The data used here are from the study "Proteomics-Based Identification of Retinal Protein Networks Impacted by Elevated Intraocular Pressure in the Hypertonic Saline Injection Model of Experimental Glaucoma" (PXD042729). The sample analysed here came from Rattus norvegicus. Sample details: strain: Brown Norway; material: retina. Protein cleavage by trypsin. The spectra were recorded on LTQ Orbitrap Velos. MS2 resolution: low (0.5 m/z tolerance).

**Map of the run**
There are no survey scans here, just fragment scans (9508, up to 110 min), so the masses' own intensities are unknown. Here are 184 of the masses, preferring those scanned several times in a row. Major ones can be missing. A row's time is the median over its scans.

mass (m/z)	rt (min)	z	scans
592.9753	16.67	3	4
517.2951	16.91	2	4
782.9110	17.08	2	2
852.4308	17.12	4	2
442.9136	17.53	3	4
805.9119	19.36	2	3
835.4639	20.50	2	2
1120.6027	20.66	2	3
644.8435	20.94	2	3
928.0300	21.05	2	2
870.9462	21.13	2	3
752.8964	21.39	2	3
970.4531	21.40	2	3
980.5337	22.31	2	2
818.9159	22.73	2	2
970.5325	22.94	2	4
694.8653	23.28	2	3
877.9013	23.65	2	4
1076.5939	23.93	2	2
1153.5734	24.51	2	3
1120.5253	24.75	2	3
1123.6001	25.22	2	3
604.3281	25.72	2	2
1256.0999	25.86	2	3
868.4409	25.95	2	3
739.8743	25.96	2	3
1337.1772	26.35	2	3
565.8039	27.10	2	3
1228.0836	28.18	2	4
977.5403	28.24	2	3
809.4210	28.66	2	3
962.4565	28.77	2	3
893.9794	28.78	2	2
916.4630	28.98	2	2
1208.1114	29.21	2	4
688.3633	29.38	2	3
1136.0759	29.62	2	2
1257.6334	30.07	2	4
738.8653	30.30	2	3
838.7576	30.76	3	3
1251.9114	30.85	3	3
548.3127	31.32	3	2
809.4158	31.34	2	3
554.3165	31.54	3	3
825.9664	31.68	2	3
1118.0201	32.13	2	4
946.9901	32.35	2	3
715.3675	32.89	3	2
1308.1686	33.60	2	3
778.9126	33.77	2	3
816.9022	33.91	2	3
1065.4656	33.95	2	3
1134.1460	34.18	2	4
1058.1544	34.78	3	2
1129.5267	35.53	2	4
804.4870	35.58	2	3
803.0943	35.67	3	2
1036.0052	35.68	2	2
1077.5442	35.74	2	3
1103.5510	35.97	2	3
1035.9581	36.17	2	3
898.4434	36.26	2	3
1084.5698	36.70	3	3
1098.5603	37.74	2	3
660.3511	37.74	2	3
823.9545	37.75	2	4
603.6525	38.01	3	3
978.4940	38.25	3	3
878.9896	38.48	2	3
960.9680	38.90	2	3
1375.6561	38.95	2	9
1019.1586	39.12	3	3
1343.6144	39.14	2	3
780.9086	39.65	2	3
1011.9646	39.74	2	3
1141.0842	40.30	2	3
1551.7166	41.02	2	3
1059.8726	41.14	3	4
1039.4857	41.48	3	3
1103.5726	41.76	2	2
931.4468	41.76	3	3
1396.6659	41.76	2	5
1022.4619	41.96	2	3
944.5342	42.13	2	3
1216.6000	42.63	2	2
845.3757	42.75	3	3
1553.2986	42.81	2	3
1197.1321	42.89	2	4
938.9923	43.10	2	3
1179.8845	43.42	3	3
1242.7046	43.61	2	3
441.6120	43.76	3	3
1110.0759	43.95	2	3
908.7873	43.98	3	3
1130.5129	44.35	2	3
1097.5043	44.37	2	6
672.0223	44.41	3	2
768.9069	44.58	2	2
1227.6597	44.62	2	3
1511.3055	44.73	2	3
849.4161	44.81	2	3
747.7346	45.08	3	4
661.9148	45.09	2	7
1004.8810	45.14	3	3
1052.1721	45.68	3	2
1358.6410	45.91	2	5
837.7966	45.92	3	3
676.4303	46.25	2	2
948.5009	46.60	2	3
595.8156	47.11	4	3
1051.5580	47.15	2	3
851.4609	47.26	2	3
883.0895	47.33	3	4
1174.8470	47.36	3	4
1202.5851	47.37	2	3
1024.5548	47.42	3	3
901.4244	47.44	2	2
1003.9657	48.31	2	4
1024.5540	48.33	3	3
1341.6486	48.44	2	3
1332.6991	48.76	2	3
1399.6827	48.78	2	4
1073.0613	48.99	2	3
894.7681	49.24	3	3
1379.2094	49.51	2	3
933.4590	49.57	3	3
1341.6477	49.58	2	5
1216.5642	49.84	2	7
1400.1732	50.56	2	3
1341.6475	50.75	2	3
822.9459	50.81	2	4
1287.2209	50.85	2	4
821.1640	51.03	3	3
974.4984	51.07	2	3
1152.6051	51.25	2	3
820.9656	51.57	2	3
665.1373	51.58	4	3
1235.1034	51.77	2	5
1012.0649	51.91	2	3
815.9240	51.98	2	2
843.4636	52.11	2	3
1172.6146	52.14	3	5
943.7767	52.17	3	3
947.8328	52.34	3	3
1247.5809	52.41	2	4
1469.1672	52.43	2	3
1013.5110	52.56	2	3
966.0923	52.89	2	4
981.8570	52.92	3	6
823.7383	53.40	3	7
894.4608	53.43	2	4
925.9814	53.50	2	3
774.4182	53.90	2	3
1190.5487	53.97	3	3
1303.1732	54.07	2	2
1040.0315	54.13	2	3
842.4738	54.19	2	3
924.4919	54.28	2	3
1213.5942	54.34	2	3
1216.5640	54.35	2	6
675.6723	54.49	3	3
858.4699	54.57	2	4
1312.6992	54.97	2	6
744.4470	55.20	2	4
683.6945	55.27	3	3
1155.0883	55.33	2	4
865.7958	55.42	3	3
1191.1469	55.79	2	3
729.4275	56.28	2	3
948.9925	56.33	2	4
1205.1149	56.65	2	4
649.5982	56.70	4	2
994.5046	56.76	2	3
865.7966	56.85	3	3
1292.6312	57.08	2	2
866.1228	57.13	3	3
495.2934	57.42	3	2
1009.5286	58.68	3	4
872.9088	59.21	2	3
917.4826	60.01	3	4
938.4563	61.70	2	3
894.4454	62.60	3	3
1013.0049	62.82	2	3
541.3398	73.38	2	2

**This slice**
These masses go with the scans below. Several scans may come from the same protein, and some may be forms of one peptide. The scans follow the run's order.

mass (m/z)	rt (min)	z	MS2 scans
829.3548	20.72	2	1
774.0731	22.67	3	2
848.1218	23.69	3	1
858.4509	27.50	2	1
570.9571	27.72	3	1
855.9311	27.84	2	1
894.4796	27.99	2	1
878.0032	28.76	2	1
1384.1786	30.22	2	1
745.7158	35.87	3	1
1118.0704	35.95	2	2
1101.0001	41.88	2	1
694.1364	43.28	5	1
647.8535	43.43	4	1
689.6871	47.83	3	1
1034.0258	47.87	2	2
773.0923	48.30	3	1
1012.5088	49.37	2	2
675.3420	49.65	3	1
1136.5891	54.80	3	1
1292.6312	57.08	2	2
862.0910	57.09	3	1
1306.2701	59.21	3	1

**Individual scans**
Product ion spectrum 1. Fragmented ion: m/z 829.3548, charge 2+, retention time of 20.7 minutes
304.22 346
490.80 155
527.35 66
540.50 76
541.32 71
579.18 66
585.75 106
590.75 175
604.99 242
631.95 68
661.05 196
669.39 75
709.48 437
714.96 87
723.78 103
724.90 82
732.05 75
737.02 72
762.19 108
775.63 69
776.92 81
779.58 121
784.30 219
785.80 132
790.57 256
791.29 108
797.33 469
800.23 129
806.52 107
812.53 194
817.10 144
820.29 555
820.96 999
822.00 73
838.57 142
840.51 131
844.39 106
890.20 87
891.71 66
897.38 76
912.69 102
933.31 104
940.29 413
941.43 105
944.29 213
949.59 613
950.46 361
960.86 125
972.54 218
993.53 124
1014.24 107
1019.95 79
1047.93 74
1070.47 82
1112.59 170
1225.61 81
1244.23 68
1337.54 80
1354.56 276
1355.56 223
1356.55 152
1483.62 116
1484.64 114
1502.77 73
Rank 1: C[Carbamidomethyl]C[Carbamidomethyl]EEVRDYIEER, probability 99%
Ions assigned:
y2	304.22
y7^2	490.80
y8^2	540.50
b4	579.18
y5	709.48
y6-H2O or a6	806.52
prec-H2O^2	820.29
b7	949.59
b7+i	950.46
b8	1112.59
b9	1225.61
b10-NH3 or y10	1337.54
b10	1354.56
b10+i	1355.56
b11	1483.62
b11+i	1484.64

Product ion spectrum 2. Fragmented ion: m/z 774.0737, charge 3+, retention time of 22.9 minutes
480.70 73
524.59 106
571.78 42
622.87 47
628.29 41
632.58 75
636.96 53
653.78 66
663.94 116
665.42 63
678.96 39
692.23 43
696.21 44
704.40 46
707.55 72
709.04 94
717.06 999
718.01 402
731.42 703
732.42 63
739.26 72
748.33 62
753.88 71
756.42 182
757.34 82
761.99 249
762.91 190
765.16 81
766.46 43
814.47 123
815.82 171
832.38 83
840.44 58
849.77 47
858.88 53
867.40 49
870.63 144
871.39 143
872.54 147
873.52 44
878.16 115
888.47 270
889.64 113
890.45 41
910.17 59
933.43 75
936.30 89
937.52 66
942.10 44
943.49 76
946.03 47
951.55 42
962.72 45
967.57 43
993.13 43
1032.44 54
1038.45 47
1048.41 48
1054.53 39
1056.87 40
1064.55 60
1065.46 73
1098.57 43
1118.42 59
Rank 1: EYRKPVDWGAASPAVQSFRR, probability 90%
Ions assigned:
y9^2	524.59
y13^2	717.06
y19^3	731.42
b14^2	765.16
b15^2	814.47
y16^2	872.54
b7	888.47
b7+i	889.64
y17^2	936.30

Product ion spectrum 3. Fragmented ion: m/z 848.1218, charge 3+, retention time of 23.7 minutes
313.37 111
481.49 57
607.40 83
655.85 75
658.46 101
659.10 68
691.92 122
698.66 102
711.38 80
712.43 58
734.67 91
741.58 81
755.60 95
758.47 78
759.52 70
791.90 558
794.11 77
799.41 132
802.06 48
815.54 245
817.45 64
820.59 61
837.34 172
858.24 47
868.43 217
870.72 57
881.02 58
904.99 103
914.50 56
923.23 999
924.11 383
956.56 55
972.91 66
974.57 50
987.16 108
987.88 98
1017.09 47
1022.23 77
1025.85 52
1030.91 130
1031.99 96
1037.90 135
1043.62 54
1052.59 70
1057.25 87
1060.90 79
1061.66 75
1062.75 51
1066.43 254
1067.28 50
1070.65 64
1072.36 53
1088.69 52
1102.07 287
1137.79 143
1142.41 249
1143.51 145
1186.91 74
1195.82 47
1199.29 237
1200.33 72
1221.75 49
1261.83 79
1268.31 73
Rank 1: VAVAAASKPHVEIRQDGDQFYIK, probability 99%
Ions assigned:
a4	313.37
y11^2	691.92
y5 or b8	698.66
y21^3	791.90
y22^3	815.54
b16^2	837.34
y7	870.72
y15^2 or b18^2	923.23
y16^2 or b19^2	987.16
y17^2	1030.91
y18-H2O^2	1057.25
b20^2	1060.90
y18^2	1066.43
b21^2	1142.41
y21^2	1186.91

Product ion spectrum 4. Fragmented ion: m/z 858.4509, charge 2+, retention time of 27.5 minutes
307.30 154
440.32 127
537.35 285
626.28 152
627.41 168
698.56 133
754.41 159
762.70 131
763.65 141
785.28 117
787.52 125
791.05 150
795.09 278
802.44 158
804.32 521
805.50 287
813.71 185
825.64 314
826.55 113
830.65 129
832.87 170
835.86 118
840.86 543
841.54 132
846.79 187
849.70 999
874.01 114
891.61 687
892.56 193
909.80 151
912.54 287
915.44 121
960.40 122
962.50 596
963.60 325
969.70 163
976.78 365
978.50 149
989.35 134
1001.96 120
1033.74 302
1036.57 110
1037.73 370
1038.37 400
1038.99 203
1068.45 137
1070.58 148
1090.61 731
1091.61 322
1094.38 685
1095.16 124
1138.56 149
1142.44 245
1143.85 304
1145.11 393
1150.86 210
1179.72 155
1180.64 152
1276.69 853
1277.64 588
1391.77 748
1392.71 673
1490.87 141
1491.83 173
Rank 1: KPVDWGAASPAVQSFR, probability 99%
Ions assigned:
b3-H2O	307.30
b4	440.32
y4	537.35
b5	626.28
b7	754.41
y7-NH3	787.52
y7	804.32
y7+i	805.50
b8	825.64
b8+i	826.55
prec-H2O^2	849.70
y8	891.61
y8+i	892.56
b9	912.54
y9	962.50
y9+i	963.60
y10	1033.74
y11	1090.61
y11+i	1091.61
b12	1179.72
y12	1276.69
y12+i	1277.64
y13	1391.77
y13+i	1392.71
y14	1490.87

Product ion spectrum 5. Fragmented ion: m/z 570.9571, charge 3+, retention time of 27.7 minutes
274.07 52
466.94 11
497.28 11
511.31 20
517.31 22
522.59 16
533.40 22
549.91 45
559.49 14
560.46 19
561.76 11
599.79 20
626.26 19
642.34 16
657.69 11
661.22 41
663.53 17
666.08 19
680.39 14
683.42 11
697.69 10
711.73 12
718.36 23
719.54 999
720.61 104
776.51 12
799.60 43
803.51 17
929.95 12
Rank 1: IC[Carbamidomethyl]PSDTVAEAVANHVK, probability 60% or something unlisted, probability 40%
Ions assigned:
b2	274.07
y15^3	533.40
y14^2	719.54
y15^2	799.60

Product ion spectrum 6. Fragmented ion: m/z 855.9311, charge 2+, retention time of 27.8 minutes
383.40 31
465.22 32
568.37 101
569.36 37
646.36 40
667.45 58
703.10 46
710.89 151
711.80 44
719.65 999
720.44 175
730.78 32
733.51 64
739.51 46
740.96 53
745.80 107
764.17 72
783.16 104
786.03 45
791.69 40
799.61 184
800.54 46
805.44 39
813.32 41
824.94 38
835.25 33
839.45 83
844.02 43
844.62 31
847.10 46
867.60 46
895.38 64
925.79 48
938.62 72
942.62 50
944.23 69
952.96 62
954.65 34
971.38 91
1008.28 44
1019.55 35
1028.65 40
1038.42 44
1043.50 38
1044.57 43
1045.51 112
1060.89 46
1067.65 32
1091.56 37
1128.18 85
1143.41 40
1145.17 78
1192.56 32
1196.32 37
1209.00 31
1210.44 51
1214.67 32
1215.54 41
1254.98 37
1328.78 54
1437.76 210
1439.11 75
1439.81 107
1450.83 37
Rank 1: IC[Carbamidomethyl]PSDTVAEAVANHVK, probability 99%
Ions assigned:
y3	383.40
y5	568.37
y5+i	569.36
a6	646.36
y6	667.45
y14^2	719.65
b15^2	783.16
y15^2	799.61
prec-H2O^2	847.10
y8	867.60
y9	938.62
y10-H2O	1019.55
b10	1044.57
b12	1214.67
b13	1328.78
y14	1437.76

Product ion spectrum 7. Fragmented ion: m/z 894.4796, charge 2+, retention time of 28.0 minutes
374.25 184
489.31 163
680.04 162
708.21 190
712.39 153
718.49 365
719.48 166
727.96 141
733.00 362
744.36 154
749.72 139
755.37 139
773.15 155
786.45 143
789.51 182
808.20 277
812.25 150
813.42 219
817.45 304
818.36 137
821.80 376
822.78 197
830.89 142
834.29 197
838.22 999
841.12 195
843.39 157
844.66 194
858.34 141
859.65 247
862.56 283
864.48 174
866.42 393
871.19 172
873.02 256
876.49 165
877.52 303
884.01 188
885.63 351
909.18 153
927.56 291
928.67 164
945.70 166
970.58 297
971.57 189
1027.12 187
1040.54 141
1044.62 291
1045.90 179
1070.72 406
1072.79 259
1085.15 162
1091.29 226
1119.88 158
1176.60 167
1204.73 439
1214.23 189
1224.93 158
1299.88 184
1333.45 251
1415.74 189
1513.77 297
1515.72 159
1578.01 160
Rank 1: LPLMEC[Carbamidomethyl]VQVTKDVQK, probability 99%
Ions assigned:
y3	374.25
y4	489.31
y6	718.49
y6+i	719.48
y12^2	733.00
b6	744.36
y13^2	789.51
y7	817.45
y7+i	818.36
b14^2	821.80
y14^2	838.22
b7	843.39
prec-H2O^2	885.63
y8-H2O	927.56
y8-H2O+i	928.67
y8	945.70
y9	1044.62
b9	1070.72
y10	1204.73
b11	1299.88
y11	1333.45
b13	1513.77
y13	1578.01

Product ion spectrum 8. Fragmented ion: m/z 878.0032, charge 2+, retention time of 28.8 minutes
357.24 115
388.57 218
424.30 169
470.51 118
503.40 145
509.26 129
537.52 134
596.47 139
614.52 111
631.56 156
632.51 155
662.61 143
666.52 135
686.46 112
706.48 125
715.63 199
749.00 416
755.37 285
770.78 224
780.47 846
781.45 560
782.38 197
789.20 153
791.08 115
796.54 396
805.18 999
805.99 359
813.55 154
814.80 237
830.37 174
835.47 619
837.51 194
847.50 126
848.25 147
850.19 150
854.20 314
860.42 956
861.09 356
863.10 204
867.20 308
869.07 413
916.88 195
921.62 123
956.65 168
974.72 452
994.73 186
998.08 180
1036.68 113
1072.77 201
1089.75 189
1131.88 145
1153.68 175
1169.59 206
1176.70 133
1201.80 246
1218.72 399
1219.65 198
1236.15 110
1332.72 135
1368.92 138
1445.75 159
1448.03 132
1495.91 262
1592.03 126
Rank 1: PVINIEDLTEKDKLK, probability 99%
Ions assigned:
b4	424.30
y4	503.40
b5	537.52
y5-NH3	614.52
y5	631.56
b6 or y11^2	666.52
b14^2	805.18
prec-H2O^2	869.07
y8-H2O	956.65
y8	974.72
y9	1089.75
y10	1218.72
y10+i	1219.65
y12	1445.75
b13	1495.91

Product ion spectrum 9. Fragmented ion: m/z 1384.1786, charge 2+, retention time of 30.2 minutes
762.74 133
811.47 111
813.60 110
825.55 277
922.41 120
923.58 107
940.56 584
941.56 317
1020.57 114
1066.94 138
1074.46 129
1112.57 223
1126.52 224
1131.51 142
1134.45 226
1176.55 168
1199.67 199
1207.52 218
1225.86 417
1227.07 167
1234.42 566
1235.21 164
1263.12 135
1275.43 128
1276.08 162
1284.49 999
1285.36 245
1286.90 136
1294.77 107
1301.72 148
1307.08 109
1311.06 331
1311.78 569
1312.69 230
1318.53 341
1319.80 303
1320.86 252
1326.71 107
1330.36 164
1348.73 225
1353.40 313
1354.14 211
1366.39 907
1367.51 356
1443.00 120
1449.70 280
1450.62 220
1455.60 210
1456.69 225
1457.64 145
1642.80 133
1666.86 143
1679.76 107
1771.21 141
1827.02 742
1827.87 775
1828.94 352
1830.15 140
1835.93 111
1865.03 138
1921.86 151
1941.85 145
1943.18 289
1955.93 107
Rank 1: SLPTWENENKIHC[Carbamidomethyl]TQTLLEGDGPK, probability 90%
Ions assigned:
b7-NH3 or y8-NH3	811.47
b10	1199.67
y22^2	1284.49
b11-H2O	1294.77
b23^2	1311.06
y12	1318.53
b12	1449.70
b12+i	1450.62
y13	1455.60
y13+i	1456.69
y15-NH3	1679.76
b16-H2O or y17-H2O	1921.86

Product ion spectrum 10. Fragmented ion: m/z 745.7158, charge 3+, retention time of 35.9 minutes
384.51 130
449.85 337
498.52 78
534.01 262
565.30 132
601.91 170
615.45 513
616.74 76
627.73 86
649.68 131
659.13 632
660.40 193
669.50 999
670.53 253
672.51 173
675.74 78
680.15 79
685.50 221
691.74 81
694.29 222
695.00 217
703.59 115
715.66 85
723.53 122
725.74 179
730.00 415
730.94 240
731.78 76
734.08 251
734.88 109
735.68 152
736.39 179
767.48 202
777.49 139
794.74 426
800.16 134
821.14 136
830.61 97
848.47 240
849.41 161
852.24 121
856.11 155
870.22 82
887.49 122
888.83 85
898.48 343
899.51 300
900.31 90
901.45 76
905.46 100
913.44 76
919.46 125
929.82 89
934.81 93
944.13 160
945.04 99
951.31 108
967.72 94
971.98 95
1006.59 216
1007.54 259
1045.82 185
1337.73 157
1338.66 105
Rank 1: HRGFLGVMPAYSAAEDALTTK, probability 99%
Ions assigned:
b7^2	384.51
b8^2	449.85
b10^2	534.01
b11^2	615.45
b12^2	659.13
y13^2	669.50
b13-H2O^2	685.50
b13^2 or y20-H2O^3	694.29
b14^2	730.00
b7	767.48
y7	777.49
b15^2	794.74
y8	848.47
y8+i	849.41
b16^2	852.24
b17^2	887.49
b8	898.48
y9	919.46
b18^2	944.13
y19^2	971.98
y10	1006.59
y13	1337.73
y13+i	1338.66

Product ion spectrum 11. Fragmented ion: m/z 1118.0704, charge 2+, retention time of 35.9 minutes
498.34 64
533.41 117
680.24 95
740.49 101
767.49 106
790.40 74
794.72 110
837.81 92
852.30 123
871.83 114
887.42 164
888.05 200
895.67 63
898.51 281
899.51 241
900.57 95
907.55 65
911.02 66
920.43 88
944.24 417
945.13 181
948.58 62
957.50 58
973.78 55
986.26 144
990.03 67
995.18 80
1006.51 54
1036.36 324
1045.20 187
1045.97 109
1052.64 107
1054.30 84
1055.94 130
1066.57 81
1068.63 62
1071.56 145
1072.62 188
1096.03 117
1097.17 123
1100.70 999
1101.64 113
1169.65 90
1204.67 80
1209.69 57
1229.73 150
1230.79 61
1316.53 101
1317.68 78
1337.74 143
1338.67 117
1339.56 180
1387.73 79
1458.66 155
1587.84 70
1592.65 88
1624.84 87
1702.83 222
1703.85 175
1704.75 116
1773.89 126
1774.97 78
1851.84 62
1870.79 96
The same neutral mass as scan 10, in a different charge state and at about the same time. Shared peaks include scan 10's b7, b8, b17^2, b18^2, y10 and y13.
Rank 1: HRGFLGVMPAYSAAEDALTTK, probability 99%
Ions assigned:
b4	498.34
y5	533.41
b7	767.49
b17^2	887.42
b8	898.51
b18^2	944.24
y10	1006.51
b20^2	1045.20
b10	1066.57
y11	1169.65
b11	1229.73
b11+i	1230.79
y13	1337.74
y13+i	1338.67
b13	1387.73
b14	1458.66
b15	1587.84
y16	1624.84
b16	1702.83
b16+i	1703.85
b17	1773.89
b17+i	1774.97

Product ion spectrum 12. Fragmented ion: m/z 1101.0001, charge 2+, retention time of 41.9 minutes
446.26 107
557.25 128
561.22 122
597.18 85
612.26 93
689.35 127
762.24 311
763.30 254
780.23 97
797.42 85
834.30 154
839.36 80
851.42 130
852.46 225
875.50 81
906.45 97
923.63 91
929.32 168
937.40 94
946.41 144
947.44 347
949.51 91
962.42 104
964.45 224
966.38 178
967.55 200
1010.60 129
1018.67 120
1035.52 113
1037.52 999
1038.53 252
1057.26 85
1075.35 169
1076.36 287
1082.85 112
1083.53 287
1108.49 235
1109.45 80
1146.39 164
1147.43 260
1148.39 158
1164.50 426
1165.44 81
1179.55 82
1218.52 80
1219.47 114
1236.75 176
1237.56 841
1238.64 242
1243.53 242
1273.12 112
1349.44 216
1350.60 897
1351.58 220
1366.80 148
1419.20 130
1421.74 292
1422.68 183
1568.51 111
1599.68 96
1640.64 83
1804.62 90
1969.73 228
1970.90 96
Rank 1: EMEENFALEAANYQDTIGR, probability 99%
Ions assigned:
y4	446.26
y5	561.22
y6	689.35
b6-H2O	762.24
b6	780.23
b7-NH3	834.30
b7	851.42
y7	852.46
y16^2	906.45
b8-H2O	946.41
b8-NH3	947.44
y8-NH3	949.51
b8	964.45
y8	966.38
y9	1037.52
y9+i	1038.53
b9-H2O	1075.35
b9-NH3	1076.36
y10	1108.49
y10+i	1109.45
b10-H2O	1146.39
b10-NH3	1147.43
b10-NH3+i	1148.39
b10	1164.50
b10+i	1165.44
b11-NH3	1218.52
y11-H2O	1219.47
y11	1237.56
y11+i	1238.64
b12	1349.44
y12	1350.60
y12+i	1351.58
y13	1421.74
y13+i	1422.68
y14	1568.51
b14	1640.64
b17	1969.73
b17+i	1970.90

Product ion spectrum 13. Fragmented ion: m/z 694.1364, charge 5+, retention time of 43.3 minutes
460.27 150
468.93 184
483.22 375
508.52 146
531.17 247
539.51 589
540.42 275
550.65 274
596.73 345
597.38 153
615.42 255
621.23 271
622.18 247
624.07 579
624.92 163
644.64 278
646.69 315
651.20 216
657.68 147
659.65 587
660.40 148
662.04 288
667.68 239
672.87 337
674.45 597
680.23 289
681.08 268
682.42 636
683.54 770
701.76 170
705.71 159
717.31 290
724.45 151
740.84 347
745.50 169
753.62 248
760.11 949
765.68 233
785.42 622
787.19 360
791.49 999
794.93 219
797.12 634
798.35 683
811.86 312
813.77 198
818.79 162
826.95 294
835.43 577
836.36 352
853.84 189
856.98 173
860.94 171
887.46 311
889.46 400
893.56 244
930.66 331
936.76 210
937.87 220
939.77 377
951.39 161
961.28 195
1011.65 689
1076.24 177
Rank 1: none found

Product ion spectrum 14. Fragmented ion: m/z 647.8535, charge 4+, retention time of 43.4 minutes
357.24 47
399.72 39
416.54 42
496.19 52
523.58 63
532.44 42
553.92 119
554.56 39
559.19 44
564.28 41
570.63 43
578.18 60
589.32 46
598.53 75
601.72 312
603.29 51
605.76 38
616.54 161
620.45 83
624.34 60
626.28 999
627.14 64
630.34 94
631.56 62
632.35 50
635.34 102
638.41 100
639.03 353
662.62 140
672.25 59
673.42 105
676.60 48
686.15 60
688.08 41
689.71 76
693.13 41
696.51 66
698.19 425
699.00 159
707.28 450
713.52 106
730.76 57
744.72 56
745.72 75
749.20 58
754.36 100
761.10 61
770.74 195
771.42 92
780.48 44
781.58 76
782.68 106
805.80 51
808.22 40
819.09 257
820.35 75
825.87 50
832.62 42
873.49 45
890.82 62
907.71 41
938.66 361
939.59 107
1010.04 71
Rank 1: QDLLTAAPAAEIAEGLNLHTIRDR, probability 99%
Ions assigned:
b3	357.24
y4	559.19
y17^3	626.28
y11^2	662.62
y19^3	673.42
y12^2 or b14^2	698.19
y20^3	707.28
b7	713.52
y13^2	754.36
y22^3 or b16^2	782.68
y14^2	819.09
y17^2	938.66

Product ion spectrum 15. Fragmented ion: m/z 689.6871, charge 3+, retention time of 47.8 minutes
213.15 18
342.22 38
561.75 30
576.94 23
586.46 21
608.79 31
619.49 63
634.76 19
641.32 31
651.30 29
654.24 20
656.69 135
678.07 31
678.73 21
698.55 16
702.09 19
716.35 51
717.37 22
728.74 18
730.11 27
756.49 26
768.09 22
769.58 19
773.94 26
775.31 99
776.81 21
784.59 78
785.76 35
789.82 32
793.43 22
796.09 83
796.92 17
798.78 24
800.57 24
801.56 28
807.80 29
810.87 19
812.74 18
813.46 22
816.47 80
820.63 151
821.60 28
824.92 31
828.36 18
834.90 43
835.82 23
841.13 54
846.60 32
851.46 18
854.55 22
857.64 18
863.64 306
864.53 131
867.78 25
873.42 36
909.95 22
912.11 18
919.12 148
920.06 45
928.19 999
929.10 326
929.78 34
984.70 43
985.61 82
Rank 1: VLEGTWIFYELPSYHGR, probability 99%
Ions assigned:
b3	342.22
y16^3	656.69
y6	716.35
y6+i	717.37
y12-H2O^2	775.31
y12^2	784.59
y13^2	834.90
y14^2	863.64
y15^2	928.19
y16^2	984.70

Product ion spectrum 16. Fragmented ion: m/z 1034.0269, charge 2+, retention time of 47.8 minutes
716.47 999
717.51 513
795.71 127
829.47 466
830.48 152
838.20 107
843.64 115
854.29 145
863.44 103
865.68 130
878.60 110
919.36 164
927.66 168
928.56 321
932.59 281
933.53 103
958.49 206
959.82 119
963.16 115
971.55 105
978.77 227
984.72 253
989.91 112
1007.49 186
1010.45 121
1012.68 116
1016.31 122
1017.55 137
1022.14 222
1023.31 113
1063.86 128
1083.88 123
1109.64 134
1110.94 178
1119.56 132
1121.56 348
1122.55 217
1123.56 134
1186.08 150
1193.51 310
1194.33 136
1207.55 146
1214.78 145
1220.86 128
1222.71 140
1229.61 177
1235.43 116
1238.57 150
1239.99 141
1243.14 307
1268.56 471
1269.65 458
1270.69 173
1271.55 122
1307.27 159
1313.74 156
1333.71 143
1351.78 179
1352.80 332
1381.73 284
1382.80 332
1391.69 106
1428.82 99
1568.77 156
Same neutral mass as scan 15, in a different charge state and at about the same time. Shared peaks include scan 15's y6, y14^2 and y16^2.
Rank 1: VLEGTWIFYELPSYHGR, probability 99%
Ions assigned:
y6	716.47
y6+i	717.51
y7	829.47
y7+i	830.48
y14^2	863.44
y8	958.49
y16^2	984.72
b9	1109.64
y9	1121.56
y9+i	1122.55
b10	1238.57
y10	1268.56
y10+i	1269.65
b11-H2O	1333.71
b11	1351.78
y11	1381.73

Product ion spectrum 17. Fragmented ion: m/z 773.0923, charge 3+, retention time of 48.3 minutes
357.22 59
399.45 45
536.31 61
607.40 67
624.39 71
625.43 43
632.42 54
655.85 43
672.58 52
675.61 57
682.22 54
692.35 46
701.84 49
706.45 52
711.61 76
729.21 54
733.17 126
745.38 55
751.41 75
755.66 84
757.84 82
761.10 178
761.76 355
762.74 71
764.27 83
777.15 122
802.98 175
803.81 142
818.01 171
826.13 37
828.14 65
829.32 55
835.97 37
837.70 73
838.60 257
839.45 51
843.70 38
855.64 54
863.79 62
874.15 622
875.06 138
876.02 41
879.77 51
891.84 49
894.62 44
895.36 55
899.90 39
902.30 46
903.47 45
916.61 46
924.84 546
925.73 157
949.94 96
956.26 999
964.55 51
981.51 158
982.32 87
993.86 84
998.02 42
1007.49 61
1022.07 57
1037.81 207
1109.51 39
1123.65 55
Rank 1: QDLLTAAPAAEIAEGLNLHTIR, probability 90%
Ions assigned:
b3	357.22
y15^2	802.98
y16^2	838.60
y17^2	874.15
y18^2	924.84
b19-H2O^2	956.26
y19^2	981.51
y20^2	1037.81
y10	1123.65

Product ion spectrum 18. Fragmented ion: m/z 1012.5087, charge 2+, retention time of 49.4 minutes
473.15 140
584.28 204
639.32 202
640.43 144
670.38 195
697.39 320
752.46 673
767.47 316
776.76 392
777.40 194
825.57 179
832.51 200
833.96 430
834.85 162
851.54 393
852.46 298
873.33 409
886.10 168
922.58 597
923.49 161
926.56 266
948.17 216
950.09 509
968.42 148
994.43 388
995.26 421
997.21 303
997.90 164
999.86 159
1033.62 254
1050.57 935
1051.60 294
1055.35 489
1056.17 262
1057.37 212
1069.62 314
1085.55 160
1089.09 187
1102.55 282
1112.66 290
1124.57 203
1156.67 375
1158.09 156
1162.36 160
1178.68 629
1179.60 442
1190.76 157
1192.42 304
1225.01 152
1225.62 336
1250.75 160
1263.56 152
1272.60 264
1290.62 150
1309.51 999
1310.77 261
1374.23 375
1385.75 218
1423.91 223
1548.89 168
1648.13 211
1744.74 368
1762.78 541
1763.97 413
Rank 1: ELDDELMKQAVLYVDSR, probability 99%
Ions assigned:
b4	473.15
b5-H2O	584.28
y5	639.32
b6-H2O	697.39
y6	752.46
y13^2	776.76
y14^2	833.96
y7	851.54
y8	922.58
y8+i	923.49
y16^2	948.17
y9-NH3	1033.62
y9	1050.57
y9+i	1051.60
b9-NH3	1085.55
b9	1102.55
y10	1178.68
y10+i	1179.60
b11	1272.60
y11	1309.51
b12	1385.75
b13	1548.89
b15	1762.78
b15+i	1763.97

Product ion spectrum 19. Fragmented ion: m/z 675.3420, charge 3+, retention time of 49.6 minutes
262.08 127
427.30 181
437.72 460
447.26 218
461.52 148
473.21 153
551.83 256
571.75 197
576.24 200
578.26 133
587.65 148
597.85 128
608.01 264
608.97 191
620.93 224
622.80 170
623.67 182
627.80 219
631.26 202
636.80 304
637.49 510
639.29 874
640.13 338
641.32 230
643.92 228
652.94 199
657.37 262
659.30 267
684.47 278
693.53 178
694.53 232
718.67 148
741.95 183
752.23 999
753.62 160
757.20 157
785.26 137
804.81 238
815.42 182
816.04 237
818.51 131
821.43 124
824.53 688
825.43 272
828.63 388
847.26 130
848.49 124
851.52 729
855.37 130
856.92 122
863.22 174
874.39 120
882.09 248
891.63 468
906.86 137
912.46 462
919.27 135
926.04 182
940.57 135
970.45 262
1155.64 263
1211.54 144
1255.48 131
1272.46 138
Same neutral mass as scan 18, in a different charge state and at about the same time. Recurring here: that scan's b4, b11, y5, y6 and y7.
Rank 1: ELDDELMKQAVLYVDSR, probability 99%
Ions assigned:
y2	262.08
y11^3	437.72
b4	473.21
b9^2	551.83
b10-H2O^2	578.26
b10^2	587.65
b11-H2O^2	627.80
b11^2	636.80
y5	639.29
y5+i	640.13
b12-H2O^2	684.47
b12^2	693.53
y6	752.23
b14-H2O^2	815.42
b14^2	824.53
y7	851.52
b15^2	882.09
y15^2	891.63
b11	1272.46

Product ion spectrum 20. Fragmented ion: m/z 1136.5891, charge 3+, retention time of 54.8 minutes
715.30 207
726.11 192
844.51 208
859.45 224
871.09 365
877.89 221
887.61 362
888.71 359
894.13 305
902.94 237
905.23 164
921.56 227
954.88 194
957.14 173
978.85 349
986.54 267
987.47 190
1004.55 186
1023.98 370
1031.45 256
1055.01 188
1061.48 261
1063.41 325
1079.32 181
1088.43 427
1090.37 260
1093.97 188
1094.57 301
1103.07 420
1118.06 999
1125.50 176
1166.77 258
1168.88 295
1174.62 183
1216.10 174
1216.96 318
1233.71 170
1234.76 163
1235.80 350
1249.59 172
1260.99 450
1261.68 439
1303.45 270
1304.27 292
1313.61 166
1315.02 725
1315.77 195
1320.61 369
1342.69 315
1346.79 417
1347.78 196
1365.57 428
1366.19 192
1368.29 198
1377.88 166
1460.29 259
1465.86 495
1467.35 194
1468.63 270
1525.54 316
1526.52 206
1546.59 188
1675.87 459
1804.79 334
Rank 1: RFEETGQELTELLEEEKLSC[Carbamidomethyl]VPVLVFANK, probability 90%
Ions assigned:
y8	887.61
b15-H2O^2	894.13
b15^2	902.94
y9	986.54
y9+i	987.47
b17^2	1031.45
b18^2	1088.43
b10-NH3	1174.62
y21^2	1216.10
y11	1233.71
y11+i	1234.76
b21^2	1260.99
b11	1320.61
y12	1346.79
y12+i	1347.78
b14	1675.87
b15	1804.79

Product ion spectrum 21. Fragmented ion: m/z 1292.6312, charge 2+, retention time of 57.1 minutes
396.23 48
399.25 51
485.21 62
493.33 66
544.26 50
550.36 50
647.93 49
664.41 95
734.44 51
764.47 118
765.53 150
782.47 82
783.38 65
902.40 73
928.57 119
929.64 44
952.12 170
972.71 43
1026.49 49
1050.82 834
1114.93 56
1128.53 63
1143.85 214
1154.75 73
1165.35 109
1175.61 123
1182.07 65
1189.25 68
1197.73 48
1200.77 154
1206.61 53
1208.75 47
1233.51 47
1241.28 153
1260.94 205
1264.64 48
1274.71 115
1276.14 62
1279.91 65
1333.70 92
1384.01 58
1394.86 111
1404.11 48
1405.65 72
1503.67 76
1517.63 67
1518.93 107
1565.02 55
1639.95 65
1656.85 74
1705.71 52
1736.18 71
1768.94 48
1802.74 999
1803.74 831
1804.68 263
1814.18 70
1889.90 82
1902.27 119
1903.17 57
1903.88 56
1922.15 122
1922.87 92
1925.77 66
Rank 1: NAIGEPTVPSTLAEEFTYNPFMR, probability 99%
Ions assigned:
b5	485.21
y4	550.36
y5	664.41
b8-H2O	764.47
b8-NH3	765.53
b8	782.47
y7	928.57
y7+i	929.64
y18^2	1050.82
y20^2	1143.85
y10	1333.70
b16-NH3	1639.95
b16	1656.85
y15	1802.74
y15+i	1803.74

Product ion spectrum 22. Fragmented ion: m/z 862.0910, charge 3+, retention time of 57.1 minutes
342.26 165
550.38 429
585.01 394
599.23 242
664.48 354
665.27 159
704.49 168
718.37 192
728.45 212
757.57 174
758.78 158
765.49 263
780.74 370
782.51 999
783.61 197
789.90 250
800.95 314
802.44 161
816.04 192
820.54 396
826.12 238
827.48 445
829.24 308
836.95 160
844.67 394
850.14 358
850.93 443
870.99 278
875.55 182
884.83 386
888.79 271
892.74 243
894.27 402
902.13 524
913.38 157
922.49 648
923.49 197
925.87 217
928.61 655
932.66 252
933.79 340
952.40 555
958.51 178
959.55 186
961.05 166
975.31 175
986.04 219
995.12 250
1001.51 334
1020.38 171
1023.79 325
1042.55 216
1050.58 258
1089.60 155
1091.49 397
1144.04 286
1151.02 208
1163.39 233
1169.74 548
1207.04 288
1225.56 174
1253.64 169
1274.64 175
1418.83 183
The same neutral mass as scan 21, in a different charge state and at about the same time. The peaks in common include scan 21's b8, y4, y5, y7 and y20^2.
Rank 1: NAIGEPTVPSTLAEEFTYNPFMR, probability 90%
Ions assigned:
b7^2	342.26
y4	550.38
y5	664.48
b8-NH3	765.49
b8	782.51
b8+i	783.61
y6	827.48
b16^2	829.24
y15^2	902.13
y7	928.61
b18^2	961.05
y18^2 or b11-NH3	1050.58
y20^2	1144.04

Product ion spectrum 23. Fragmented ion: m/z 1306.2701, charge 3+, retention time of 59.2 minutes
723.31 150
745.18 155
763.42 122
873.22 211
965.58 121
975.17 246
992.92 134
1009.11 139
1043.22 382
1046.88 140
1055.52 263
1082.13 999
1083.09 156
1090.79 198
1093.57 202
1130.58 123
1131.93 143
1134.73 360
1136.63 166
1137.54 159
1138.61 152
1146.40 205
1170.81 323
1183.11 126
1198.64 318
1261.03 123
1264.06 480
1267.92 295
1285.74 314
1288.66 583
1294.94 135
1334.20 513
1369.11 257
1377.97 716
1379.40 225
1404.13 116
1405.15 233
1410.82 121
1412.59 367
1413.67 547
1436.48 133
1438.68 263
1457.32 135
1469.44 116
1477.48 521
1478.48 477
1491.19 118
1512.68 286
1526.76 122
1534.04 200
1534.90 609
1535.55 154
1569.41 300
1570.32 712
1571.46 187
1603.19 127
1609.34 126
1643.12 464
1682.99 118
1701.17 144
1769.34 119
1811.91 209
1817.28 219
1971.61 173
Rank 1: EMEENFALEAANYQDTIGRLQDEIQNMKEEMAR, probability 90%
Ions assigned:
y6	763.42
y16-H2O^2	965.58
y27^3	1046.88
b9	1093.57
y9	1136.63
b10-H2O	1146.40
b22-H2O^2	1261.03
y24^2	1412.59
y25^2	1477.48
b13	1512.68
y26^2	1534.04
y27^2	1569.41
y28^2	1643.12

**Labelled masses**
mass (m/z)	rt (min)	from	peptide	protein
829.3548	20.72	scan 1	C[Carbamidomethyl]C[Carbamidomethyl]EEVRDYIEER	Gngt1
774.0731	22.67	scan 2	EYRKPVDWGAASPAVQSFRR	Crygs
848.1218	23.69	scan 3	VAVAAASKPHVEIRQDGDQFYIK	Crabp1
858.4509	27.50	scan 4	KPVDWGAASPAVQSFR	Crygs
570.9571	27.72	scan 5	IC[Carbamidomethyl]PSDTVAEAVANHVK (uncertain)	Impg2, if the peptide is right
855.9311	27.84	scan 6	IC[Carbamidomethyl]PSDTVAEAVANHVK	Impg2
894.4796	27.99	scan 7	LPLMEC[Carbamidomethyl]VQVTKDVQK	Pfkl
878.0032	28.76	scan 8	PVINIEDLTEKDKLK	Gngt1
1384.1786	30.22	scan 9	SLPTWENENKIHC[Carbamidomethyl]TQTLLEGDGPK	Crabp1
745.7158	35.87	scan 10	HRGFLGVMPAYSAAEDALTTK	Crym
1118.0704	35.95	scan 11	HRGFLGVMPAYSAAEDALTTK	Crym
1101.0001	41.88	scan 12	EMEENFALEAANYQDTIGR	Vim
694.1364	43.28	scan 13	no label	-
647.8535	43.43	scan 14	QDLLTAAPAAEIAEGLNLHTIRDR	Arl3
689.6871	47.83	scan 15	VLEGTWIFYELPSYHGR	Crygs
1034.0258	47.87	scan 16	VLEGTWIFYELPSYHGR	Crygs
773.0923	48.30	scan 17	QDLLTAAPAAEIAEGLNLHTIR	Arl3
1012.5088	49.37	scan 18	ELDDELMKQAVLYVDSR	Crym
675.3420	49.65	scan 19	ELDDELMKQAVLYVDSR	Crym
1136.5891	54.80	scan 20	RFEETGQELTELLEEEKLSC[Carbamidomethyl]VPVLVFANK	Arl3
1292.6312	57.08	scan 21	NAIGEPTVPSTLAEEFTYNPFMR	Hagh
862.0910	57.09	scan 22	NAIGEPTVPSTLAEEFTYNPFMR	Hagh
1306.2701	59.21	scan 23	EMEENFALEAANYQDTIGRLQDEIQNMKEEMAR	Vim

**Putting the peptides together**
- Scans 1 and 8: 2 peptides of Guanine nucleotide-binding protein subunit gamma (Gngt1, A6K2B2). These scans cover residues 2-16 and 36-47 of its 74 residues.
- Scans 2, 4, 15 and 16: 3 peptides of Gamma-crystallin S (Crygs, P0C5E9). These scans cover residues 132-148 and 156-175 of its 178 residues.
- Scans 3 and 9: 2 peptides of Cellular retinoic acid-binding protein 1 (Crabp1, P62966). These scans cover residues 32-54 and 84-107 of its 137 residues.
- Scans 10, 11, 18 and 19: 2 peptides of Ketimine reductase mu-crystallin (Crym, Q9QYU4). These scans cover residues 55-75 and 234-250 of its 313 residues.
- Scans 12 and 23: 2 peptides of Vimentin (Vim, P31000). These scans cover residues 346-378 of its 466 residues.
- Scans 14, 17 and 20: 3 peptides of ADP-ribosylation factor-like protein 3 (Arl3, P37996). These scans cover residues 99-151 of its 182 residues.